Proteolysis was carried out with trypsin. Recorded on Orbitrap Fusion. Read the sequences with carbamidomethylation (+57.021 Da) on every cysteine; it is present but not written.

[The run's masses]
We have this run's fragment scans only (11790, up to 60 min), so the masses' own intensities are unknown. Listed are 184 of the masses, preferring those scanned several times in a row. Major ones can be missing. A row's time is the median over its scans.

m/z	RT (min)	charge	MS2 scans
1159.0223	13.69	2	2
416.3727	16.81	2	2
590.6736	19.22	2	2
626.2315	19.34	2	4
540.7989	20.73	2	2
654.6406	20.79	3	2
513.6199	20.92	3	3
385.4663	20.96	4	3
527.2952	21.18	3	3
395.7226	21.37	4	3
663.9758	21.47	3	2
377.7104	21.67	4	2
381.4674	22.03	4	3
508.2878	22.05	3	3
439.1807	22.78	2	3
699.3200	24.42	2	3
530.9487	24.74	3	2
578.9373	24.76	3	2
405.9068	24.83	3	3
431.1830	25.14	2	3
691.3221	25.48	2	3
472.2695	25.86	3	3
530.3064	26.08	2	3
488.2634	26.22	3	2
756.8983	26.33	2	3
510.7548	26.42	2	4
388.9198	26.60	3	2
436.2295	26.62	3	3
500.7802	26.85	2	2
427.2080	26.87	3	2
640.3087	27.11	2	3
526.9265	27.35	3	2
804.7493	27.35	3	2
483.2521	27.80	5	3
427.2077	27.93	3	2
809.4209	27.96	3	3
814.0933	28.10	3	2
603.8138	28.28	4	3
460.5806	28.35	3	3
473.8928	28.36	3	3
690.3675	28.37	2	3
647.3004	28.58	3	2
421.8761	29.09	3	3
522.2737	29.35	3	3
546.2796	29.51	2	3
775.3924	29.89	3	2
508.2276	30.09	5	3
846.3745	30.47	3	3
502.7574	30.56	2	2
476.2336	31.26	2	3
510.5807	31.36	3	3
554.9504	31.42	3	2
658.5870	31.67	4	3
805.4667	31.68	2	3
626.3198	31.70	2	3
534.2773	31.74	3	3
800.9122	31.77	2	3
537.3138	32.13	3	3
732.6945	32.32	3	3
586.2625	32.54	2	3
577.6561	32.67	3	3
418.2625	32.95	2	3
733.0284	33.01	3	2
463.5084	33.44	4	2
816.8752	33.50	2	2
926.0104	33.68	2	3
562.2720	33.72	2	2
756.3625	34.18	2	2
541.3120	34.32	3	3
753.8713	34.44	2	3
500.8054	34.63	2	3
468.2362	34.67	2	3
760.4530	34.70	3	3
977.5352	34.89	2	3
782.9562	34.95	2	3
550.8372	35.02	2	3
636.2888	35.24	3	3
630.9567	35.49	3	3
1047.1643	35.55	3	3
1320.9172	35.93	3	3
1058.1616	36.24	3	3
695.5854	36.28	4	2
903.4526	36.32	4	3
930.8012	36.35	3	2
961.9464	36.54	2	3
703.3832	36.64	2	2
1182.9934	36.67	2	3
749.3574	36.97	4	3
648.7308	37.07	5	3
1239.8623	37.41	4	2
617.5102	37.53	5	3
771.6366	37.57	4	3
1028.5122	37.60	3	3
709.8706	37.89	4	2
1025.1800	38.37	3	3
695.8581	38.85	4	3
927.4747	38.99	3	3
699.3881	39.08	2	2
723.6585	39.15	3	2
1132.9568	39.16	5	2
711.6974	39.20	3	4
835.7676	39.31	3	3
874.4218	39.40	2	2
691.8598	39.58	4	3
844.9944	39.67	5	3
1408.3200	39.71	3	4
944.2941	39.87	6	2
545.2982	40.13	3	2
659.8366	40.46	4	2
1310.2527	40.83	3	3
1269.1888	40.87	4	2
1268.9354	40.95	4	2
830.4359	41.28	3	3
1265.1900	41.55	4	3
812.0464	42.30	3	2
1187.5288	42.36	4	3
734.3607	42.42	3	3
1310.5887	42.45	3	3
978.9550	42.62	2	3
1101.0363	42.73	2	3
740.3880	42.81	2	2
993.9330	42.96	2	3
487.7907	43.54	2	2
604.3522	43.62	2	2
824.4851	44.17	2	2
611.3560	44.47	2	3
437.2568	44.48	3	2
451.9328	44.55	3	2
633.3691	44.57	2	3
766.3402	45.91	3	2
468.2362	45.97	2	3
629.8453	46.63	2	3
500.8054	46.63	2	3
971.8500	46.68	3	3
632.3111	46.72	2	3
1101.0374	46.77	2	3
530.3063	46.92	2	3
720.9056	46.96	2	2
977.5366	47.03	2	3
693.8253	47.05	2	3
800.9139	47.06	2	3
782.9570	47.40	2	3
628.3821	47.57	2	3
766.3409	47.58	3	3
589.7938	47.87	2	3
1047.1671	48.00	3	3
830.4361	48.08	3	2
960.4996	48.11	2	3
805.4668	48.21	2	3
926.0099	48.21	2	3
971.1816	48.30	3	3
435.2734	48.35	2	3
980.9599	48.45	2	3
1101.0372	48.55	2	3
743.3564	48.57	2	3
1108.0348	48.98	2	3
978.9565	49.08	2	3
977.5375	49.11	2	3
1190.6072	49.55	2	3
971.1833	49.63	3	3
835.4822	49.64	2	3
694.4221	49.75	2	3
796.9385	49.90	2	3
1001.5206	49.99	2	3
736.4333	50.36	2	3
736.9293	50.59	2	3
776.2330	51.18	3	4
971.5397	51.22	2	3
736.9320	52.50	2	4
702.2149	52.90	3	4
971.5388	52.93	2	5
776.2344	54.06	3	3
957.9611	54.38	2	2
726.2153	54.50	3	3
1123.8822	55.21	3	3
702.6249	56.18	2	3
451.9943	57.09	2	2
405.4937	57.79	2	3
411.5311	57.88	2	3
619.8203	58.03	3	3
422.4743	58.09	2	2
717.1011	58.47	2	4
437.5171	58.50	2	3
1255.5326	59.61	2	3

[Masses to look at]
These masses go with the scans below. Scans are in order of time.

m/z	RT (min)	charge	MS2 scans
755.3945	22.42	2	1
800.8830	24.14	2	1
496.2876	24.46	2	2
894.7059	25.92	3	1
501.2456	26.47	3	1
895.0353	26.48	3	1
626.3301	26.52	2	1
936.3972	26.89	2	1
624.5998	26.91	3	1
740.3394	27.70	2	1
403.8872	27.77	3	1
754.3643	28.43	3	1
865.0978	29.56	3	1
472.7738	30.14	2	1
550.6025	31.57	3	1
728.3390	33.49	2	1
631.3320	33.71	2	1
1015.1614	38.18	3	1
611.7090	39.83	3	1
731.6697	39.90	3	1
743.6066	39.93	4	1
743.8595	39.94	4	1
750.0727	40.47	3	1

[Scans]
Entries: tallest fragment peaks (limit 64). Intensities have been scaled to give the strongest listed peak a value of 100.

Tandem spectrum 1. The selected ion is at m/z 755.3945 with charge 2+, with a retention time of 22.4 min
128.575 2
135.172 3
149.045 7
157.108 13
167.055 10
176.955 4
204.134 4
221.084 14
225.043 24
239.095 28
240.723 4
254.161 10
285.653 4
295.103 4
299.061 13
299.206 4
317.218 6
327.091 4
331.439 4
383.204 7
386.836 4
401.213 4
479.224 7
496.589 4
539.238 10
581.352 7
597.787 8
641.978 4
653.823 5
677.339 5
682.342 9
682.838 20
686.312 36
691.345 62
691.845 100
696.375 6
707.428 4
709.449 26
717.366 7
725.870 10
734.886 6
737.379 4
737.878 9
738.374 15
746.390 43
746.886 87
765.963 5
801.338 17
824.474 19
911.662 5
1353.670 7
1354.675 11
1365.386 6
Leading candidate: RPETSDDRHVLGK (confident)
Labelled peaks: y2 204.134 | b2 254.161 | y3-H2O 299.206 | y3 317.218 | b3 383.204 | b8 2+ 479.224 | b9-NH3 2+ 539.238 | b11 2+ 653.823 | y12 2+ 677.339 | b12 2+ 682.342 | b6 686.312 | y6 709.449 | precursor-H2O 2+ 746.390 | precursor-NH3 2+ 746.886 | b7 801.338 | y7 824.474 | y12 1353.670 | y12 isotope 1354.675

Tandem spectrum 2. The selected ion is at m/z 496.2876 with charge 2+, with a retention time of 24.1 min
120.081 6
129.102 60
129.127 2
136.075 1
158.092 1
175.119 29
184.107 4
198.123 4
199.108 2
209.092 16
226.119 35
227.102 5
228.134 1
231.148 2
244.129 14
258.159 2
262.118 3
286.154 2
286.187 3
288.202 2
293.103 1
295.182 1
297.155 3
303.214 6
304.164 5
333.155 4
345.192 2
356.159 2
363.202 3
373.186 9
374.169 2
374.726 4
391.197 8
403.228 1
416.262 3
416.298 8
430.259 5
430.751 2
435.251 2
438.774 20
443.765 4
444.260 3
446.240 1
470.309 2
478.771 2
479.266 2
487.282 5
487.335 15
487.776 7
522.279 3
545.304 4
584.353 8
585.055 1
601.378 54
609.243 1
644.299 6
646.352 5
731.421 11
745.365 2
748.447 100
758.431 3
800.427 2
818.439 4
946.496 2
Leading candidate: DKFNALKR (confident)
Labelled peaks: imm(F) 120.081 | y1-NH3 158.092 | y1 175.119 | b2-H2O 226.119 | b2-NH3 227.102 | b2 244.129 | internal-FN 262.118 | y2-NH3 286.187 | y2 303.214 | internal-FNA 333.155 | a3 363.202 | b3-H2O 373.186 | b3-NH3 374.169 | y6 2+ 374.726 | b3 391.197 | y3 416.298 | y7-NH3 2+ 430.259 | y7 2+ 438.774 | internal-FNAL 446.240 | y4-NH3 470.309 | precursor-H2O 2+ 487.282 | y4 487.335 | precursor-NH3 2+ 487.776 | y5-NH3 584.353 | y5 601.378 | y6-NH3 731.421 | y6 748.447 | b7-NH3 800.427

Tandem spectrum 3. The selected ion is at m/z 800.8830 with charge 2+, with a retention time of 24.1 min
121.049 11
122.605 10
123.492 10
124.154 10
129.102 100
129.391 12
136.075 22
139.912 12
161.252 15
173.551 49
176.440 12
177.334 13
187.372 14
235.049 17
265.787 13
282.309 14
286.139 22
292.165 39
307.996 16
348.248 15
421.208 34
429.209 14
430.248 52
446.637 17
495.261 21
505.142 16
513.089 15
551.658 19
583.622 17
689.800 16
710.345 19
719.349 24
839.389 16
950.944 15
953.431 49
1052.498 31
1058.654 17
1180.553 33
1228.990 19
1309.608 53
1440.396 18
Leading candidate: YKEQVNETNNYAK (confident)
Labelled peaks: y1-H2O 129.102 | imm(Y) 136.075 | b2 292.165 | b3 421.208 | y4 495.261 | y6 710.345 | y12 2+ 719.349 | y7 839.389 | y8 953.431 | y9 1052.498 | y10 1180.553 | y11 1309.608

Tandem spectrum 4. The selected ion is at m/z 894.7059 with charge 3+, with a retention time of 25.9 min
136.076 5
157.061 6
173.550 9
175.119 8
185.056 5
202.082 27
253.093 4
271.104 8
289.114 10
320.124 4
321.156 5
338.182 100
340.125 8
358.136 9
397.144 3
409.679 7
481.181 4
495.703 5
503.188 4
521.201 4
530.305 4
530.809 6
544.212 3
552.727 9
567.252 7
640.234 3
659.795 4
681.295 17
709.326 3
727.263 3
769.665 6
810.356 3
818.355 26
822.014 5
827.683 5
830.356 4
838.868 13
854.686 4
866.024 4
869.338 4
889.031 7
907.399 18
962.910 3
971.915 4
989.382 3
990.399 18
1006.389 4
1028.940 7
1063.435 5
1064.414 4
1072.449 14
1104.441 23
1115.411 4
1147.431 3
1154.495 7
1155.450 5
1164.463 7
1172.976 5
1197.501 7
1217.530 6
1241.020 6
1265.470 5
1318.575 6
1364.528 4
Leading candidate: SNSSYSNEHGSDVTLNGDHNNDYR (confident)
Labelled peaks: imm(Y) 136.076 | y1 175.119 | b2-NH3 185.056 | b2 202.082 | internal-DH 253.093 | b3-H2O 271.104 | b3 289.114 | y2-NH3 321.156 | y2 338.182 | b4-H2O 358.136 | internal-HGSD 397.144 | y6 2+ 409.679 | internal-DHNN 481.181 | y8 2+ 495.703 | b5-H2O 521.201 | y9-NH3 2+ 544.212 | y9 2+ 552.727 | y4 567.252 | y11 2+ 659.795 | y5 681.295 | y12 2+ 709.326 | y14 2+ 810.356 | y6 818.355 | y22 3+ 827.683 | y15-NH3 2+ 830.356 | y15 2+ 838.868 | precursor-NH3 3+ 889.031 | y16 2+ 907.399 | y17-H2O 2+ 962.910 | y17 2+ 971.915 | y8 990.399 | b9 1006.389 | y18 2+ 1028.940 | y19 2+ 1072.449 | y9 1104.441 | b22-NH3 2+ 1164.463 | b22 2+ 1172.976 | y21 2+ 1197.501 | y10 1217.530 | y22 2+ 1241.020 | b12 1265.470 | y11 1318.575 | b13 1364.528

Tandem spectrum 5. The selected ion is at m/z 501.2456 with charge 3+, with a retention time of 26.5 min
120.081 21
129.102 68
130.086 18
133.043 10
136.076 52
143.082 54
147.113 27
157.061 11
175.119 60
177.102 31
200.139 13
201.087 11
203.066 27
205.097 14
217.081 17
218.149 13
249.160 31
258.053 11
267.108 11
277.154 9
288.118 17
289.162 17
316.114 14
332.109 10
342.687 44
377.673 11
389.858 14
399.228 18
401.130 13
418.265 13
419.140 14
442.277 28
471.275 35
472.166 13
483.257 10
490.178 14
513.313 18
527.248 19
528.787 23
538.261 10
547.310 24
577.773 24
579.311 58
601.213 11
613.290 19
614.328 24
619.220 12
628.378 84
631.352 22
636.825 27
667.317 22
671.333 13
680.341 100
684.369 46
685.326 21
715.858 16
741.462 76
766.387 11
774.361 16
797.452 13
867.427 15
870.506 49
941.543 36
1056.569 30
Leading candidate: YLATGECGHAPAVR (confident)
Labelled peaks: imm(C(cam)) 133.043 | imm(Y) 136.076 | y1 175.119 | a2 249.160 | b2 277.154 | y4 442.277 | y5 513.313 | y10 2+ 527.248 | y11 2+ 577.773 | y12 2+ 613.290 | y8 867.427
Likely interfering peptide: AASDTDAELKPVER, 3+, precursor 501.25. Ions: b2 143.082 | y5 628.378 | y6 741.462 | y7 870.506 | y8 941.543 | y9 1056.569

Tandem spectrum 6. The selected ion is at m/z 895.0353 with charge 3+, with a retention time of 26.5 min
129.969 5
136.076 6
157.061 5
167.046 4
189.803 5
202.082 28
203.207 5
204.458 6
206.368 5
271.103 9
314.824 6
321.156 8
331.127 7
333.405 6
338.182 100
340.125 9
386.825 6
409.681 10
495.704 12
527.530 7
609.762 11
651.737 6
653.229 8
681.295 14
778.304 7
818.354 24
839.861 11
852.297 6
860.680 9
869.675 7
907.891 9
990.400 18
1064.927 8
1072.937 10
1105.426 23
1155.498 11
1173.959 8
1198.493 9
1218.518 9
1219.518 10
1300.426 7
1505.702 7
Relative to scan 4, this peptide measures about 0.99 Da heavier. Shared peaks include that scan's b2, y2, y5, y6, y6 2+, y8 and y8 2+. Shifted by that mass, divided by the ion's charge: scan 4's y9 to 1105.426, y10 to 1218.518, y16 2+ to 907.891, y19 2+ to 1072.937.
Leading candidate: SNSSYSNEHGSDVTLN[Deamidated]GDHNNDYR (probable)
Labelled peaks: imm(Y) 136.076 | b2 202.082 | b3-H2O 271.103 | y2-NH3 321.156 | internal-SNE 331.127 | y2 338.182 | y6 2+ 409.681 | y8 2+ 495.704 | y10 2+ 609.762 | y5 681.295 | y6 818.354 | b8-NH3 852.297 | y16 2+ 907.891 | y8 990.400 | y19 2+ 1072.937 | y9 1105.426 | y10 1218.518 | y10 isotope 1219.518

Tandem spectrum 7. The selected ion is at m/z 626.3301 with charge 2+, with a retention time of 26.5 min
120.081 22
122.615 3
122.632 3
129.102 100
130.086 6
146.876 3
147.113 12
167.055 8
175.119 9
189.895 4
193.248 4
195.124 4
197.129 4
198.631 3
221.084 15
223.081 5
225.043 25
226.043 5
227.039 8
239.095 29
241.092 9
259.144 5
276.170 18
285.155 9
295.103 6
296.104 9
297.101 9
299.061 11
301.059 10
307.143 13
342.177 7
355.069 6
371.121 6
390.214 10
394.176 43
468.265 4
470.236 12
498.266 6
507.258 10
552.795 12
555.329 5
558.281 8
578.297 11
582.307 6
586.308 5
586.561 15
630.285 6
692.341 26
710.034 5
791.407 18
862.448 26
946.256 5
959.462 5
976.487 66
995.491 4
Leading candidate: FKNAVNAISCK (confident)
Labelled peaks: imm(F) 120.081 | y1-H2O 129.102 | y1-NH3 130.086 | y1 147.113 | b2-NH3 259.144 | b2 276.170 | internal-NAV 285.155 | y2 307.143 | b3 390.214 | y3 394.176 | y4 507.258 | y10 2+ 552.795 | y5 578.297 | y6 692.341 | y7 791.407 | y8 862.448 | y9-NH3 959.462 | y9 976.487

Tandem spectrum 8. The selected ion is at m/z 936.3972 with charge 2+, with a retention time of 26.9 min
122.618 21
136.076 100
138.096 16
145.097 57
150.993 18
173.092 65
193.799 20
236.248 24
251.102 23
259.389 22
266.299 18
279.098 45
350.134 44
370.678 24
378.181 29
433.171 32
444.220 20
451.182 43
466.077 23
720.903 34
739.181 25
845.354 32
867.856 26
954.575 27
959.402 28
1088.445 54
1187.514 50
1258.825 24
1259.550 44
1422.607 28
Leading candidate: TAYDYAVENNHTDCAK (probable)
Labelled peaks: imm(Y) 136.076 | a2 145.097 | b2 173.092 | internal-YD-CO 251.102 | internal-YD 279.098 | internal-AYD 350.134 | y3 378.181 | b4-H2O 433.171 | b4 451.182 | y7 845.354 | y8 959.402 | y9 1088.445 | y10 1187.514

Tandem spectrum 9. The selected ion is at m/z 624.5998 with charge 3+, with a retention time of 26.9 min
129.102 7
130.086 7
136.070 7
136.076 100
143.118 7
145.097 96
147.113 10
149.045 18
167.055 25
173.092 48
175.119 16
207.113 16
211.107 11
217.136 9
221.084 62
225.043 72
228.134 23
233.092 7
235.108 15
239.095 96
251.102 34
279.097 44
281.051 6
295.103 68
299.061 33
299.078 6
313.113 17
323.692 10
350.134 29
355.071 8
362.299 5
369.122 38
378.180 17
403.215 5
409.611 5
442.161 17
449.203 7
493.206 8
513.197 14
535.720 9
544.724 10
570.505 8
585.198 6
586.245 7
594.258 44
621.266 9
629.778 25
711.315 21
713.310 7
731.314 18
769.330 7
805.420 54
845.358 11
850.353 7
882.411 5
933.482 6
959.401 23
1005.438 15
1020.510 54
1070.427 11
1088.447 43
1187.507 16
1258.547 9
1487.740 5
The same neutral mass as scan 8, in a different charge state and at about the same time. Shared peaks include scan 8's b2, y3, y7, y8, y9 and y10.
Leading candidate: TAYDYAVENNHTDCAK (confident)
Labelled peaks: y1-H2O 129.102 | y1-NH3 130.086 | imm(Y) 136.076 | a2 145.097 | y1 147.113 | b2 173.092 | internal-AYD 350.134 | y3 378.180 | internal-YDY 442.161 | internal-DYAV 449.203 | y4 493.206 | internal-AYDY 513.197 | y9-H2O 2+ 535.720 | y9 2+ 544.724 | y5 594.258 | y11-NH3 2+ 621.266 | y11 2+ 629.778 | y12 2+ 711.315 | y6-H2O 713.310 | y6 731.314 | y7 845.358 | y14 2+ 850.353 | y8 959.401 | y9-H2O 1070.427 | y9 1088.447 | y10 1187.507 | y11 1258.547

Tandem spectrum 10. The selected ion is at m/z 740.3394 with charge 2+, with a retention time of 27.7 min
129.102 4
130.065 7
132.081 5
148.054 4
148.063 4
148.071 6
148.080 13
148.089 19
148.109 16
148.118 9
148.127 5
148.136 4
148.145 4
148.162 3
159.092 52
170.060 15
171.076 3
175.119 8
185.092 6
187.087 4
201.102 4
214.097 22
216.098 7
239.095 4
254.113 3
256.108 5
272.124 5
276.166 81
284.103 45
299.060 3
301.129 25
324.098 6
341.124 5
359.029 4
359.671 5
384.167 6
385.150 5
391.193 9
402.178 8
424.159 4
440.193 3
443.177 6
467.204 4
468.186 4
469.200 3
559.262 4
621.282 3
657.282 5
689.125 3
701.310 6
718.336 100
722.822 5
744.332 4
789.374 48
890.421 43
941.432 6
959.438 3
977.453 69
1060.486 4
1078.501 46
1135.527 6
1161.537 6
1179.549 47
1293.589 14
Leading candidate: WNTTSTAPTEDTR (confident)
Labelled peaks: imm(W) 159.092 | y1 175.119 | internal-NT 216.098 | y2 276.166 | b2-NH3 284.103 | b2 301.129 | y6 2+ 359.671 | b3-H2O 384.167 | b3-NH3 385.150 | y3 391.193 | b3 402.178 | internal-PTED 443.177 | y5 621.282 | y6-NH3 701.310 | y6 718.336 | b7-H2O 744.332 | y7 789.374 | y8 890.421 | y9-H2O 959.438 | y9 977.453 | y10-H2O 1060.486 | y10 1078.501 | y11-H2O 1161.537 | y11 1179.549 | y12 1293.589

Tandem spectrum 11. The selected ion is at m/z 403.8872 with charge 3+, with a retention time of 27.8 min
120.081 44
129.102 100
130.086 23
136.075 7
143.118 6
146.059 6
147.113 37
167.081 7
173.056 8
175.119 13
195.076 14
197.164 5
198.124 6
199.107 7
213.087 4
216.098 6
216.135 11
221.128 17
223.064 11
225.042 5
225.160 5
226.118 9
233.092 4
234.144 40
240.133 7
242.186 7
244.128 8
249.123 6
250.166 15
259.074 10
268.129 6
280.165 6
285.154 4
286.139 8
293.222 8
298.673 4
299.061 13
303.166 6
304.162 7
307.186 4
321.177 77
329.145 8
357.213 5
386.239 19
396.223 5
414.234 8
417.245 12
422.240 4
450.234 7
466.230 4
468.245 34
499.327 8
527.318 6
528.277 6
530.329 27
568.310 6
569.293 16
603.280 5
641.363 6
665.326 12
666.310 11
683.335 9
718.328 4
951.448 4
Leading candidate: LKDGLNTFSSK (confident)
Labelled peaks: imm(F) 120.081 | y1-H2O 129.102 | y1-NH3 130.086 | y1 147.113 | internal-DG 173.056 | b4-NH3 2+ 199.107 | internal-NT 216.098 | y2-H2O 216.135 | internal-TF-CO 221.128 | b2-NH3 225.160 | y2 234.144 | b2 242.186 | internal-KD 244.128 | internal-TF 249.123 | y8 3+ 285.154 | internal-DGL 286.139 | y3-H2O 303.166 | y3 321.177 | b3 357.213 | a4 386.239 | b4-H2O 396.223 | b4 414.234 | y4-H2O 450.234 | y4 468.245 | a5 499.327 | b5 527.318 | y5 569.293 | b6 641.363 | y6-H2O 665.326 | y6-NH3 666.310 | y6 683.335 | y9-NH3 951.448

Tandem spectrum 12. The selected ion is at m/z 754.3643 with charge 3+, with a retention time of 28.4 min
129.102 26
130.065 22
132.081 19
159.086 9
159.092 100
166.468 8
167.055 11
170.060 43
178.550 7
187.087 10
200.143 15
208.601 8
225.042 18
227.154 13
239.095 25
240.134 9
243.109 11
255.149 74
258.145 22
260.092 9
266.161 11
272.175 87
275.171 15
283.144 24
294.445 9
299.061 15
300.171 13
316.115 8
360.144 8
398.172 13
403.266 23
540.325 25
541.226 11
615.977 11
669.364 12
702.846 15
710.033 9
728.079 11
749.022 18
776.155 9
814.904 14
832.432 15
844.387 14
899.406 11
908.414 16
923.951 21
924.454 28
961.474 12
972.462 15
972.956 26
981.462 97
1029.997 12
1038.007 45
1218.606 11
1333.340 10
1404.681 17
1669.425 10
Leading candidate: WLDSNQLADKEEYEHKQK (confident)
Labelled peaks: y1-H2O 129.102 | imm(W) 159.092 | internal-NQ 243.109 | y2-NH3 258.145 | internal-HK 266.161 | a2 272.175 | y2 275.171 | b2 300.171 | y3 403.266 | y4 540.325 | y5 669.364 | y11 2+ 702.846 | y13-NH3 2+ 814.904 | y6 832.432 | y15 2+ 923.951 | y15 2+ isotope 924.454 | y7 961.474 | y16-H2O 2+ 972.462 | y16-NH3 2+ 972.956 | y16 2+ 981.462 | y17 2+ 1038.007 | y9 1218.606 | y11 1404.681

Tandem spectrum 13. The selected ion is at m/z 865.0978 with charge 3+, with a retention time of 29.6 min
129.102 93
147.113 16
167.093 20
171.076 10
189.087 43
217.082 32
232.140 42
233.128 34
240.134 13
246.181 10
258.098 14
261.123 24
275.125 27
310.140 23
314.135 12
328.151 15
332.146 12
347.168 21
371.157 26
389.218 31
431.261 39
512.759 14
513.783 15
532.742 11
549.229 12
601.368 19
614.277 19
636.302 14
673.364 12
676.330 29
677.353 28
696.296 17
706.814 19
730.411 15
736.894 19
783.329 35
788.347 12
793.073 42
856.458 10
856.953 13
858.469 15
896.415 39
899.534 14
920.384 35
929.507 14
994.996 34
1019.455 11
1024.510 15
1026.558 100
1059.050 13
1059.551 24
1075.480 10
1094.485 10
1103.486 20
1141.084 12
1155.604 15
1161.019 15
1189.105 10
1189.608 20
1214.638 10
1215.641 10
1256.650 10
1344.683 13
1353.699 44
Leading candidate: SEPYKSESGFKPTEPAQEAVGQVK (confident)
Labelled peaks: y1-H2O 129.102 | y1 147.113 | a2 189.087 | b2 217.082 | y2 246.181 | internal-PTE-H2O 310.140 | b3 314.135 | internal-PTE 328.151 | internal-PYK 389.218 | y4 431.261 | y10 2+ 513.783 | y6 601.368 | y13 2+ 677.353 | y7 730.411 | y22 3+ 793.073 | y8 858.469 | y9 929.507 | y19 2+ 994.996 | y10 1026.558 | y20 2+ 1059.050 | y20 2+ isotope 1059.551 | b10-H2O 1094.485 | y11 1155.604 | y22 2+ 1189.105 | y22 2+ isotope 1189.608 | y12 1256.650 | y13 1353.699

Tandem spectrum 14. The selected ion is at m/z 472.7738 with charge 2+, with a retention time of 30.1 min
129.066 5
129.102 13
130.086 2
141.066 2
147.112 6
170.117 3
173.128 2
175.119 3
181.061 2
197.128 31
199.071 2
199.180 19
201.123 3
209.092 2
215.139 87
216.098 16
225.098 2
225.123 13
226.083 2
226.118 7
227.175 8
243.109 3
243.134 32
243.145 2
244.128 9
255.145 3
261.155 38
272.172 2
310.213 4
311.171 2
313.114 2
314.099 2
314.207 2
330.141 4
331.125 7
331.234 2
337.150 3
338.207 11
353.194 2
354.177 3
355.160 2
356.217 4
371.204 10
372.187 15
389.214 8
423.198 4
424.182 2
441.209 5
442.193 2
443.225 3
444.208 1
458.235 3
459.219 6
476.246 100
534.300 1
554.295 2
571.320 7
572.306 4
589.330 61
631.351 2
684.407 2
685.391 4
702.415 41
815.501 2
Leading candidate: ELLLSQNK (confident)
Labelled peaks: y1-H2O 129.102 | y1-NH3 130.086 | y1 147.112 | internal-LS-CO 173.128 | internal-LL-CO 199.180 | internal-LS 201.123 | a2 215.139 | internal-SQ 216.098 | b2-H2O 225.123 | internal-LL 227.175 | internal-QN 243.109 | b2 243.134 | y2-H2O 243.145 | y2-NH3 244.128 | y2 261.155 | internal-LLS 314.207 | internal-SQN 330.141 | b3-H2O 338.207 | b3 356.217 | y3-H2O 371.204 | y3-NH3 372.187 | y3 389.214 | internal-LSQN 443.225 | y4-H2O 458.235 | y4-NH3 459.219 | y4 476.246 | y5-H2O 571.320 | y5-NH3 572.306 | y5 589.330 | y6-H2O 684.407 | y6-NH3 685.391 | y6 702.415 | y7 815.501

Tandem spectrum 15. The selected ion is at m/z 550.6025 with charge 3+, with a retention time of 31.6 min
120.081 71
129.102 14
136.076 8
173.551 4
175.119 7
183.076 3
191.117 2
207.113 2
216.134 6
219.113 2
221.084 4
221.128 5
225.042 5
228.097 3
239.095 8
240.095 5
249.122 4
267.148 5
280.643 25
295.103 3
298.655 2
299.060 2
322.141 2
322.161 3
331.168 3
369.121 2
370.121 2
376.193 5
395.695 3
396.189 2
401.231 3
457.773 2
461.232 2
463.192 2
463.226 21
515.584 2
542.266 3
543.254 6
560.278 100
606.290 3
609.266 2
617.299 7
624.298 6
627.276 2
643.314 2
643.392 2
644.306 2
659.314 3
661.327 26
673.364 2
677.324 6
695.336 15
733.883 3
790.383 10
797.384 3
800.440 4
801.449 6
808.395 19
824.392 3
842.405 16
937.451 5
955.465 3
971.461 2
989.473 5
Leading candidate: SKGTSYAFFTPSNSR (confident)
Labelled peaks: imm(F) 120.081 | imm(Y) 136.076 | y1 175.119 | internal-AF-CO 191.117 | b2 216.134 | internal-AF 219.113 | internal-FT-CO 221.128 | internal-FT 249.122 | y5 2+ 280.643 | internal-SYA 322.141 | y6-H2O 2+ 322.161 | y6 2+ 331.168 | y3 376.193 | y7-H2O 2+ 395.695 | y7-NH3 2+ 396.189 | b5 461.232 | y4 463.226 | y5-H2O 542.266 | y5-NH3 543.254 | y5 560.278 | b6-H2O 606.290 | b6 624.298 | y6-H2O 643.314 | y6-NH3 644.306 | y6 661.327 | b7-H2O 677.324 | b7 695.336 | y7-H2O 790.383 | y7 808.395 | b8-H2O 824.392 | b8 842.405 | y8-H2O 937.451 | y8 955.465 | b9-H2O 971.461 | b9 989.473

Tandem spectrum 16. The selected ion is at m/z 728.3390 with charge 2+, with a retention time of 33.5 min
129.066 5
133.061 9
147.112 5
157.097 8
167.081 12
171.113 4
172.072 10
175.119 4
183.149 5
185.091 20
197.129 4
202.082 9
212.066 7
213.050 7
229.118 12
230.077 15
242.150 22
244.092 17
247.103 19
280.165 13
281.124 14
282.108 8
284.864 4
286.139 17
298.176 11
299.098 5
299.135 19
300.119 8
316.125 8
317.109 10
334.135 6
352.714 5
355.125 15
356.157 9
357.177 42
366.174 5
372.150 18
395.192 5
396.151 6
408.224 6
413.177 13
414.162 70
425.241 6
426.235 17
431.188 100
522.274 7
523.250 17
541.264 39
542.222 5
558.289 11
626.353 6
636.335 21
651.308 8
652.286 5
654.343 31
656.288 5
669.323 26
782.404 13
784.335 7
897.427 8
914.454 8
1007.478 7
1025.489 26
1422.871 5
Leading candidate: AGLDPSIQDQPSNGG (confident)
Labelled peaks: b2 129.066 | y2 133.061 | internal-PS-CO 157.097 | internal-PS-H2O 167.081 | internal-GL 171.113 | internal-NG 172.072 | internal-PS 185.091 | internal-SN 202.082 | internal-LD 229.118 | y3-NH3 230.077 | b3 242.150 | internal-QD 244.092 | y3 247.103 | internal-PSI-H2O 280.165 | internal-PSN-H2O 281.124 | internal-DPS-H2O 282.108 | internal-GLD 286.139 | internal-PSI 298.176 | internal-PSN 299.135 | internal-DPS 300.119 | y4-H2O 316.125 | y4-NH3 317.109 | y4 334.135 | internal-PSNG 356.157 | b4 357.177 | internal-QDQ 372.150 | y5-H2O 413.177 | y5-NH3 414.162 | internal-PSIQ 426.235 | y5 431.188 | b6-H2O 523.250 | b6 541.264 | y6-NH3 542.222 | a7 626.353 | b7-H2O 636.335 | b7 654.343 | internal-PSIQDQ 669.323 | b8 782.404 | b9 897.427 | b10-H2O 1007.478 | b10 1025.489

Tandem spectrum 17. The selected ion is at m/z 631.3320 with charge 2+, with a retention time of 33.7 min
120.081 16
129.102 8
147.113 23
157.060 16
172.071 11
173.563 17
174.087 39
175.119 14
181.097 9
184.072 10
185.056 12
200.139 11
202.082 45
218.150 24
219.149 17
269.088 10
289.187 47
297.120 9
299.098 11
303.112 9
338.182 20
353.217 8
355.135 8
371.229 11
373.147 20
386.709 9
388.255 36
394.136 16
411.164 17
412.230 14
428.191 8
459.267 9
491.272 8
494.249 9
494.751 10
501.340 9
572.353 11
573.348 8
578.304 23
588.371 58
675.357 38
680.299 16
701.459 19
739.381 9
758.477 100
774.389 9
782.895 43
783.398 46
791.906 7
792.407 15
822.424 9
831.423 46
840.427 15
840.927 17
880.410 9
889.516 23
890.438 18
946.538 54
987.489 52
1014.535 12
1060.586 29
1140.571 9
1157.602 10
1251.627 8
Leading candidate: NSNGMGLSIVAAK (confident)
Labelled peaks: y1-H2O 129.102 | y1 147.113 | internal-NG 172.071 | a2 174.087 | b2-H2O 184.072 | b2-NH3 185.056 | y2-H2O 200.139 | b2 202.082 | y2 218.150 | y3 289.187 | b3-NH3 299.098 | internal-NGM 303.112 | b4-H2O 355.135 | y4-NH3 371.229 | b4 373.147 | y4 388.255 | y5 501.340 | y6 588.371 | y7 701.459 | y8 758.477 | y9 889.516 | y10 946.538 | y11 1060.586

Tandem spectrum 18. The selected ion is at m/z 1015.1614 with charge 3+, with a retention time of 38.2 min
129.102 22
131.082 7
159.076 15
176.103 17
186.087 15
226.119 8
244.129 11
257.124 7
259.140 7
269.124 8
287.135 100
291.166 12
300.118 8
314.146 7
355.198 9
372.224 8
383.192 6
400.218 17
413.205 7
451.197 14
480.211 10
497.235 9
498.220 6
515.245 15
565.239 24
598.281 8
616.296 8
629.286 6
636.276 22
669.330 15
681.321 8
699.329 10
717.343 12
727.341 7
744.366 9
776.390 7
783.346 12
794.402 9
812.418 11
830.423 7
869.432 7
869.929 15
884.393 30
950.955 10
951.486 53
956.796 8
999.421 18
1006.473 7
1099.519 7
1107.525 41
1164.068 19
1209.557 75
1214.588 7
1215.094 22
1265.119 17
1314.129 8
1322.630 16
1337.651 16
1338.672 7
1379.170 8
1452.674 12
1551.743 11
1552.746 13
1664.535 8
Leading candidate: TGQLDTSLGQQYSIVDKPIDTFANCSGK (confident)
Labelled peaks: y1-H2O 129.102 | a2 131.082 | b2 159.076 | internal-GQ 186.087 | internal-DK 244.129 | internal-QQ 257.124 | a3 259.140 | b3-H2O 269.124 | b3 287.135 | y3 291.166 | internal-GQQ 314.146 | a4 372.224 | b4-NH3 383.192 | b4 400.218 | y4 451.197 | b5-H2O 497.235 | b5-NH3 498.220 | b5 515.245 | y5 565.239 | b6-H2O 598.281 | b6 616.296 | y6 636.276 | y12 2+ 669.330 | y7 783.346 | y8 884.393 | y9 999.421 | y11 1209.557 | y22 2+ 1214.588 | y23 2+ 1265.119 | y24-NH3 2+ 1314.129 | y24 2+ 1322.630 | y12 1337.651 | y25 2+ 1379.170 | y13 1452.674 | y14 1551.743 | y14 isotope 1552.746

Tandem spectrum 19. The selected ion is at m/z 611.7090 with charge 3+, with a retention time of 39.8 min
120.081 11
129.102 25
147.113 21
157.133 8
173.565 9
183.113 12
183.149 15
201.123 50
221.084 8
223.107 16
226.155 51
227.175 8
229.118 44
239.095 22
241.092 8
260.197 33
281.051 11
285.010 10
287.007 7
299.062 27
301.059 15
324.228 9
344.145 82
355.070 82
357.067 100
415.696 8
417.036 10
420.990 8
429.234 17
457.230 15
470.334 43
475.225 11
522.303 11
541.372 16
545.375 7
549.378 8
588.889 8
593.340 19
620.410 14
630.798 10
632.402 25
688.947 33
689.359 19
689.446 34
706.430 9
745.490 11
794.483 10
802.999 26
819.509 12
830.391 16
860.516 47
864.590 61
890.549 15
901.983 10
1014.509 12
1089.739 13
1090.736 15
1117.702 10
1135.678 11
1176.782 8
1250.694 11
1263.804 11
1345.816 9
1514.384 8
Leading candidate: IDDIISSPKPIIAPILK (confident)
Labelled peaks: y1-H2O 129.102 | y1 147.113 | a2 201.123 | internal-PK 226.155 | internal-II 227.175 | b2 229.118 | y2 260.197 | internal-PII 324.228 | b3 344.145 | a4 429.234 | b4 457.230 | y4 470.334 | y5 541.372 | y10 2+ 545.375 | internal-PKPII 549.378 | y11 2+ 588.889 | internal-PKPIIA 620.410 | y12 2+ 632.402 | y13 2+ 688.947 | y13 2+ isotope 689.446 | y14 2+ 745.490 | y15-NH3 2+ 794.483 | y15 2+ 802.999 | y16 2+ 860.516 | y8 864.590 | y10 1089.739 | y10 isotope 1090.736 | y12 1263.804

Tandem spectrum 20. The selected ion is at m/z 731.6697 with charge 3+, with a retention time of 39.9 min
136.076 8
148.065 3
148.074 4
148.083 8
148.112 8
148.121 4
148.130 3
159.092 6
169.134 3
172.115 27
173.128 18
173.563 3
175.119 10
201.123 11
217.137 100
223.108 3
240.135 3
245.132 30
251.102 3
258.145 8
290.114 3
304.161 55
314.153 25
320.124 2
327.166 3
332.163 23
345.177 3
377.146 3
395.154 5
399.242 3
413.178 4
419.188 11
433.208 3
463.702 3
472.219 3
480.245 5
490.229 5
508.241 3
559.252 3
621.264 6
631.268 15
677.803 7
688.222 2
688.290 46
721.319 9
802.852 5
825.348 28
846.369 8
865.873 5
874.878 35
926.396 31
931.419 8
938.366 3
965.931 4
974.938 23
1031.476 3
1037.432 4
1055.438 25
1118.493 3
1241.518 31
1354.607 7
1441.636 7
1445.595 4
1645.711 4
Leading candidate: MLSLGSYSLWETHGPDDER (confident)
Labelled peaks: imm(Y) 136.076 | imm(W) 159.092 | internal-LS-CO 173.128 | y1 175.119 | internal-LS 201.123 | a2 217.137 | internal-SY-CO 223.108 | internal-SLG-H2O 240.135 | b2 245.132 | internal-SY 251.102 | internal-SLG 258.145 | y2 304.161 | b3-H2O 314.153 | b3 332.163 | internal-SLGS 345.177 | internal-GSYS 395.154 | y7 2+ 413.178 | y3 419.188 | y8 2+ 463.702 | y10 2+ 621.264 | y5 631.268 | y11 2+ 677.803 | y6 688.290 | y12 2+ 721.319 | y13 2+ 802.852 | y7 825.348 | y14 2+ 846.369 | y15-H2O 2+ 865.873 | y15 2+ 874.878 | y8 926.396 | y16 2+ 931.419 | y17-H2O 2+ 965.931 | y17 2+ 974.938 | y18 2+ 1031.476 | y9-H2O 1037.432 | y9 1055.438 | y10 1241.518 | y11 1354.607 | y12 1441.636

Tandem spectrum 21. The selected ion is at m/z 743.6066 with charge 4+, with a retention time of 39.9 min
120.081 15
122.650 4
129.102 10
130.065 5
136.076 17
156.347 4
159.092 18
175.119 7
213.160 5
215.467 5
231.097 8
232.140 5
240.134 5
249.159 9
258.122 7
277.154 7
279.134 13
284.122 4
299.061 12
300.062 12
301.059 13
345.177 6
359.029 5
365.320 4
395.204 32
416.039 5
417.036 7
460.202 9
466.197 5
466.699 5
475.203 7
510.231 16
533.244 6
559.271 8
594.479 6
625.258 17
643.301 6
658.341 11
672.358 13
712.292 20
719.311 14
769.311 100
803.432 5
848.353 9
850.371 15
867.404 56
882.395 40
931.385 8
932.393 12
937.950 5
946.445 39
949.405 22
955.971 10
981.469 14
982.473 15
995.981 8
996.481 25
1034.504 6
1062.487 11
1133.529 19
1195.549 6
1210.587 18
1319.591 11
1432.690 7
Leading candidate: FNRDADETIAWISEKDVVLGSDDYGR (confident)
Labelled peaks: imm(F) 120.081 | imm(Y) 136.076 | imm(W) 159.092 | y1 175.119 | internal-VL 213.160 | internal-ET 231.097 | y2 232.140 | b4-H2O 2+ 258.122 | internal-SEK 345.177 | y3 395.204 | internal-SEKD 460.202 | b8-H2O 2+ 466.197 | b8-H2O 2+ isotope 466.699 | b8 2+ 475.203 | y4 510.231 | b4 533.244 | y5 625.258 | y6 712.292 | b6 719.311 | y7 769.311 | b7 848.353 | y8 882.395 | b8-H2O 931.385 | b16 2+ 946.445 | b8 949.405 | y9 981.469 | y9 isotope 982.473 | b17 2+ 995.981 | b9 1062.487 | b10 1133.529 | y11 1195.549 | b11 1319.591 | b12 1432.690

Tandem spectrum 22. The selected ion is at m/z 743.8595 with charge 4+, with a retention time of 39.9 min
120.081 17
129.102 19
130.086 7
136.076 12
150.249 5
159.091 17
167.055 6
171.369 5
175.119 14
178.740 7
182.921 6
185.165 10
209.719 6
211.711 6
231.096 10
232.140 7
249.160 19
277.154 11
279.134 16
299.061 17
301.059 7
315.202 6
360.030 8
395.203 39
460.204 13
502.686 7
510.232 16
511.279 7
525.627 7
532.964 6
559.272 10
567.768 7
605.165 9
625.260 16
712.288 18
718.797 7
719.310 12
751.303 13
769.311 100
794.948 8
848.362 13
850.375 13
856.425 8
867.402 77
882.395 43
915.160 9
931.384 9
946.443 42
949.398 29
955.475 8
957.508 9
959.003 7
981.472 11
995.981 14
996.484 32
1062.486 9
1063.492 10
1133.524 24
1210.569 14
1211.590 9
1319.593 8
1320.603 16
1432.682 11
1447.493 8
Leading candidate: FNRDADETIAWISEKDVVLGSDDYGR as its M+1 isotope (confident)
Labelled peaks: imm(F) 120.081 | imm(Y) 136.076 | imm(W) 159.091 | y1 175.119 | internal-ET 231.096 | y2 232.140 | y3 395.203 | internal-SEKD 460.204 | y4 510.232 | y5 625.260 | y6 712.288 | b6 719.310 | y7-H2O 751.303 | y7 769.311 | b7 848.362 | y8 882.395 | b8-H2O 931.384 | b16 2+ 946.443 | b8 949.398 | y17 2+ 955.475 | y9 981.472 | b17 2+ 995.981 | b17 2+ isotope 996.484 | b9 1062.486 | y10-NH3 1063.492 | b10 1133.524 | y22-NH3 2+ 1211.590 | b11 1319.593 | b11 isotope 1320.603 | b12 1432.682

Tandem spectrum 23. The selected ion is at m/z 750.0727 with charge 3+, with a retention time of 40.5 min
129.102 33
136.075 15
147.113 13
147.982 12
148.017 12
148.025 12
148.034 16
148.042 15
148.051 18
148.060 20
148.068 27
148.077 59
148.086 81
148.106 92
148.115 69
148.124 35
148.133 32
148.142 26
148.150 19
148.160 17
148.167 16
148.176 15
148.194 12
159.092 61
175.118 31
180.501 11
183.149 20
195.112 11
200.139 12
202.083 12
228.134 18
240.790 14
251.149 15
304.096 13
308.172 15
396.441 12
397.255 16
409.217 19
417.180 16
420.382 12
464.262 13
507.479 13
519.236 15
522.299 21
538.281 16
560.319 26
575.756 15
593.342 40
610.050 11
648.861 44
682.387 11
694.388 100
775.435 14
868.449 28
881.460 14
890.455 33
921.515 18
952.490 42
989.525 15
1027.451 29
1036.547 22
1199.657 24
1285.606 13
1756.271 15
Leading candidate: VAHVMLTEAPPLVDEASVLTR (probable)
Labelled peaks: y1 175.118 | b3 308.172 | b5 538.281 | y12 2+ 648.861 | y7 775.435 | b8 881.460 | y8 890.455 | b9 952.490 | y9 989.525 | y11 1199.657

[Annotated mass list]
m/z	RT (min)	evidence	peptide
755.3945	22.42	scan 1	RPETSDDRHVLGK
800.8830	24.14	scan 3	YKEQVNETNNYAK
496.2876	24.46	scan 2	DKFNALKR
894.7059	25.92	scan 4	SNSSYSNEHGSDVTLNGDHNNDYR
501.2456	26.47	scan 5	YLATGECGHAPAVR
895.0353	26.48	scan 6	SNSSYSNEHGSDVTLN[Deamidated]GDHNNDYR
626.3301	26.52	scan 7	FKNAVNAISCK
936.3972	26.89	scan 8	TAYDYAVENNHTDCAK
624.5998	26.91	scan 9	TAYDYAVENNHTDCAK
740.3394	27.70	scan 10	WNTTSTAPTEDTR
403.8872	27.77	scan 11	LKDGLNTFSSK
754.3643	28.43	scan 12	WLDSNQLADKEEYEHKQK
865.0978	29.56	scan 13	SEPYKSESGFKPTEPAQEAVGQVK
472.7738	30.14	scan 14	ELLLSQNK
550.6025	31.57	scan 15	SKGTSYAFFTPSNSR
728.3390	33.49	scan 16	AGLDPSIQDQPSNGG
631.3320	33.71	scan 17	NSNGMGLSIVAAK
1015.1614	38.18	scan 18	TGQLDTSLGQQYSIVDKPIDTFANCSGK
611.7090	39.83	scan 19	IDDIISSPKPIIAPILK
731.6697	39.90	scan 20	MLSLGSYSLWETHGPDDER
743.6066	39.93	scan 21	FNRDADETIAWISEKDVVLGSDDYGR
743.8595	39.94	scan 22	FNRDADETIAWISEKDVVLGSDDYGR as its M+1 isotope
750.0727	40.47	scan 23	VAHVMLTEAPPLVDEASVLTR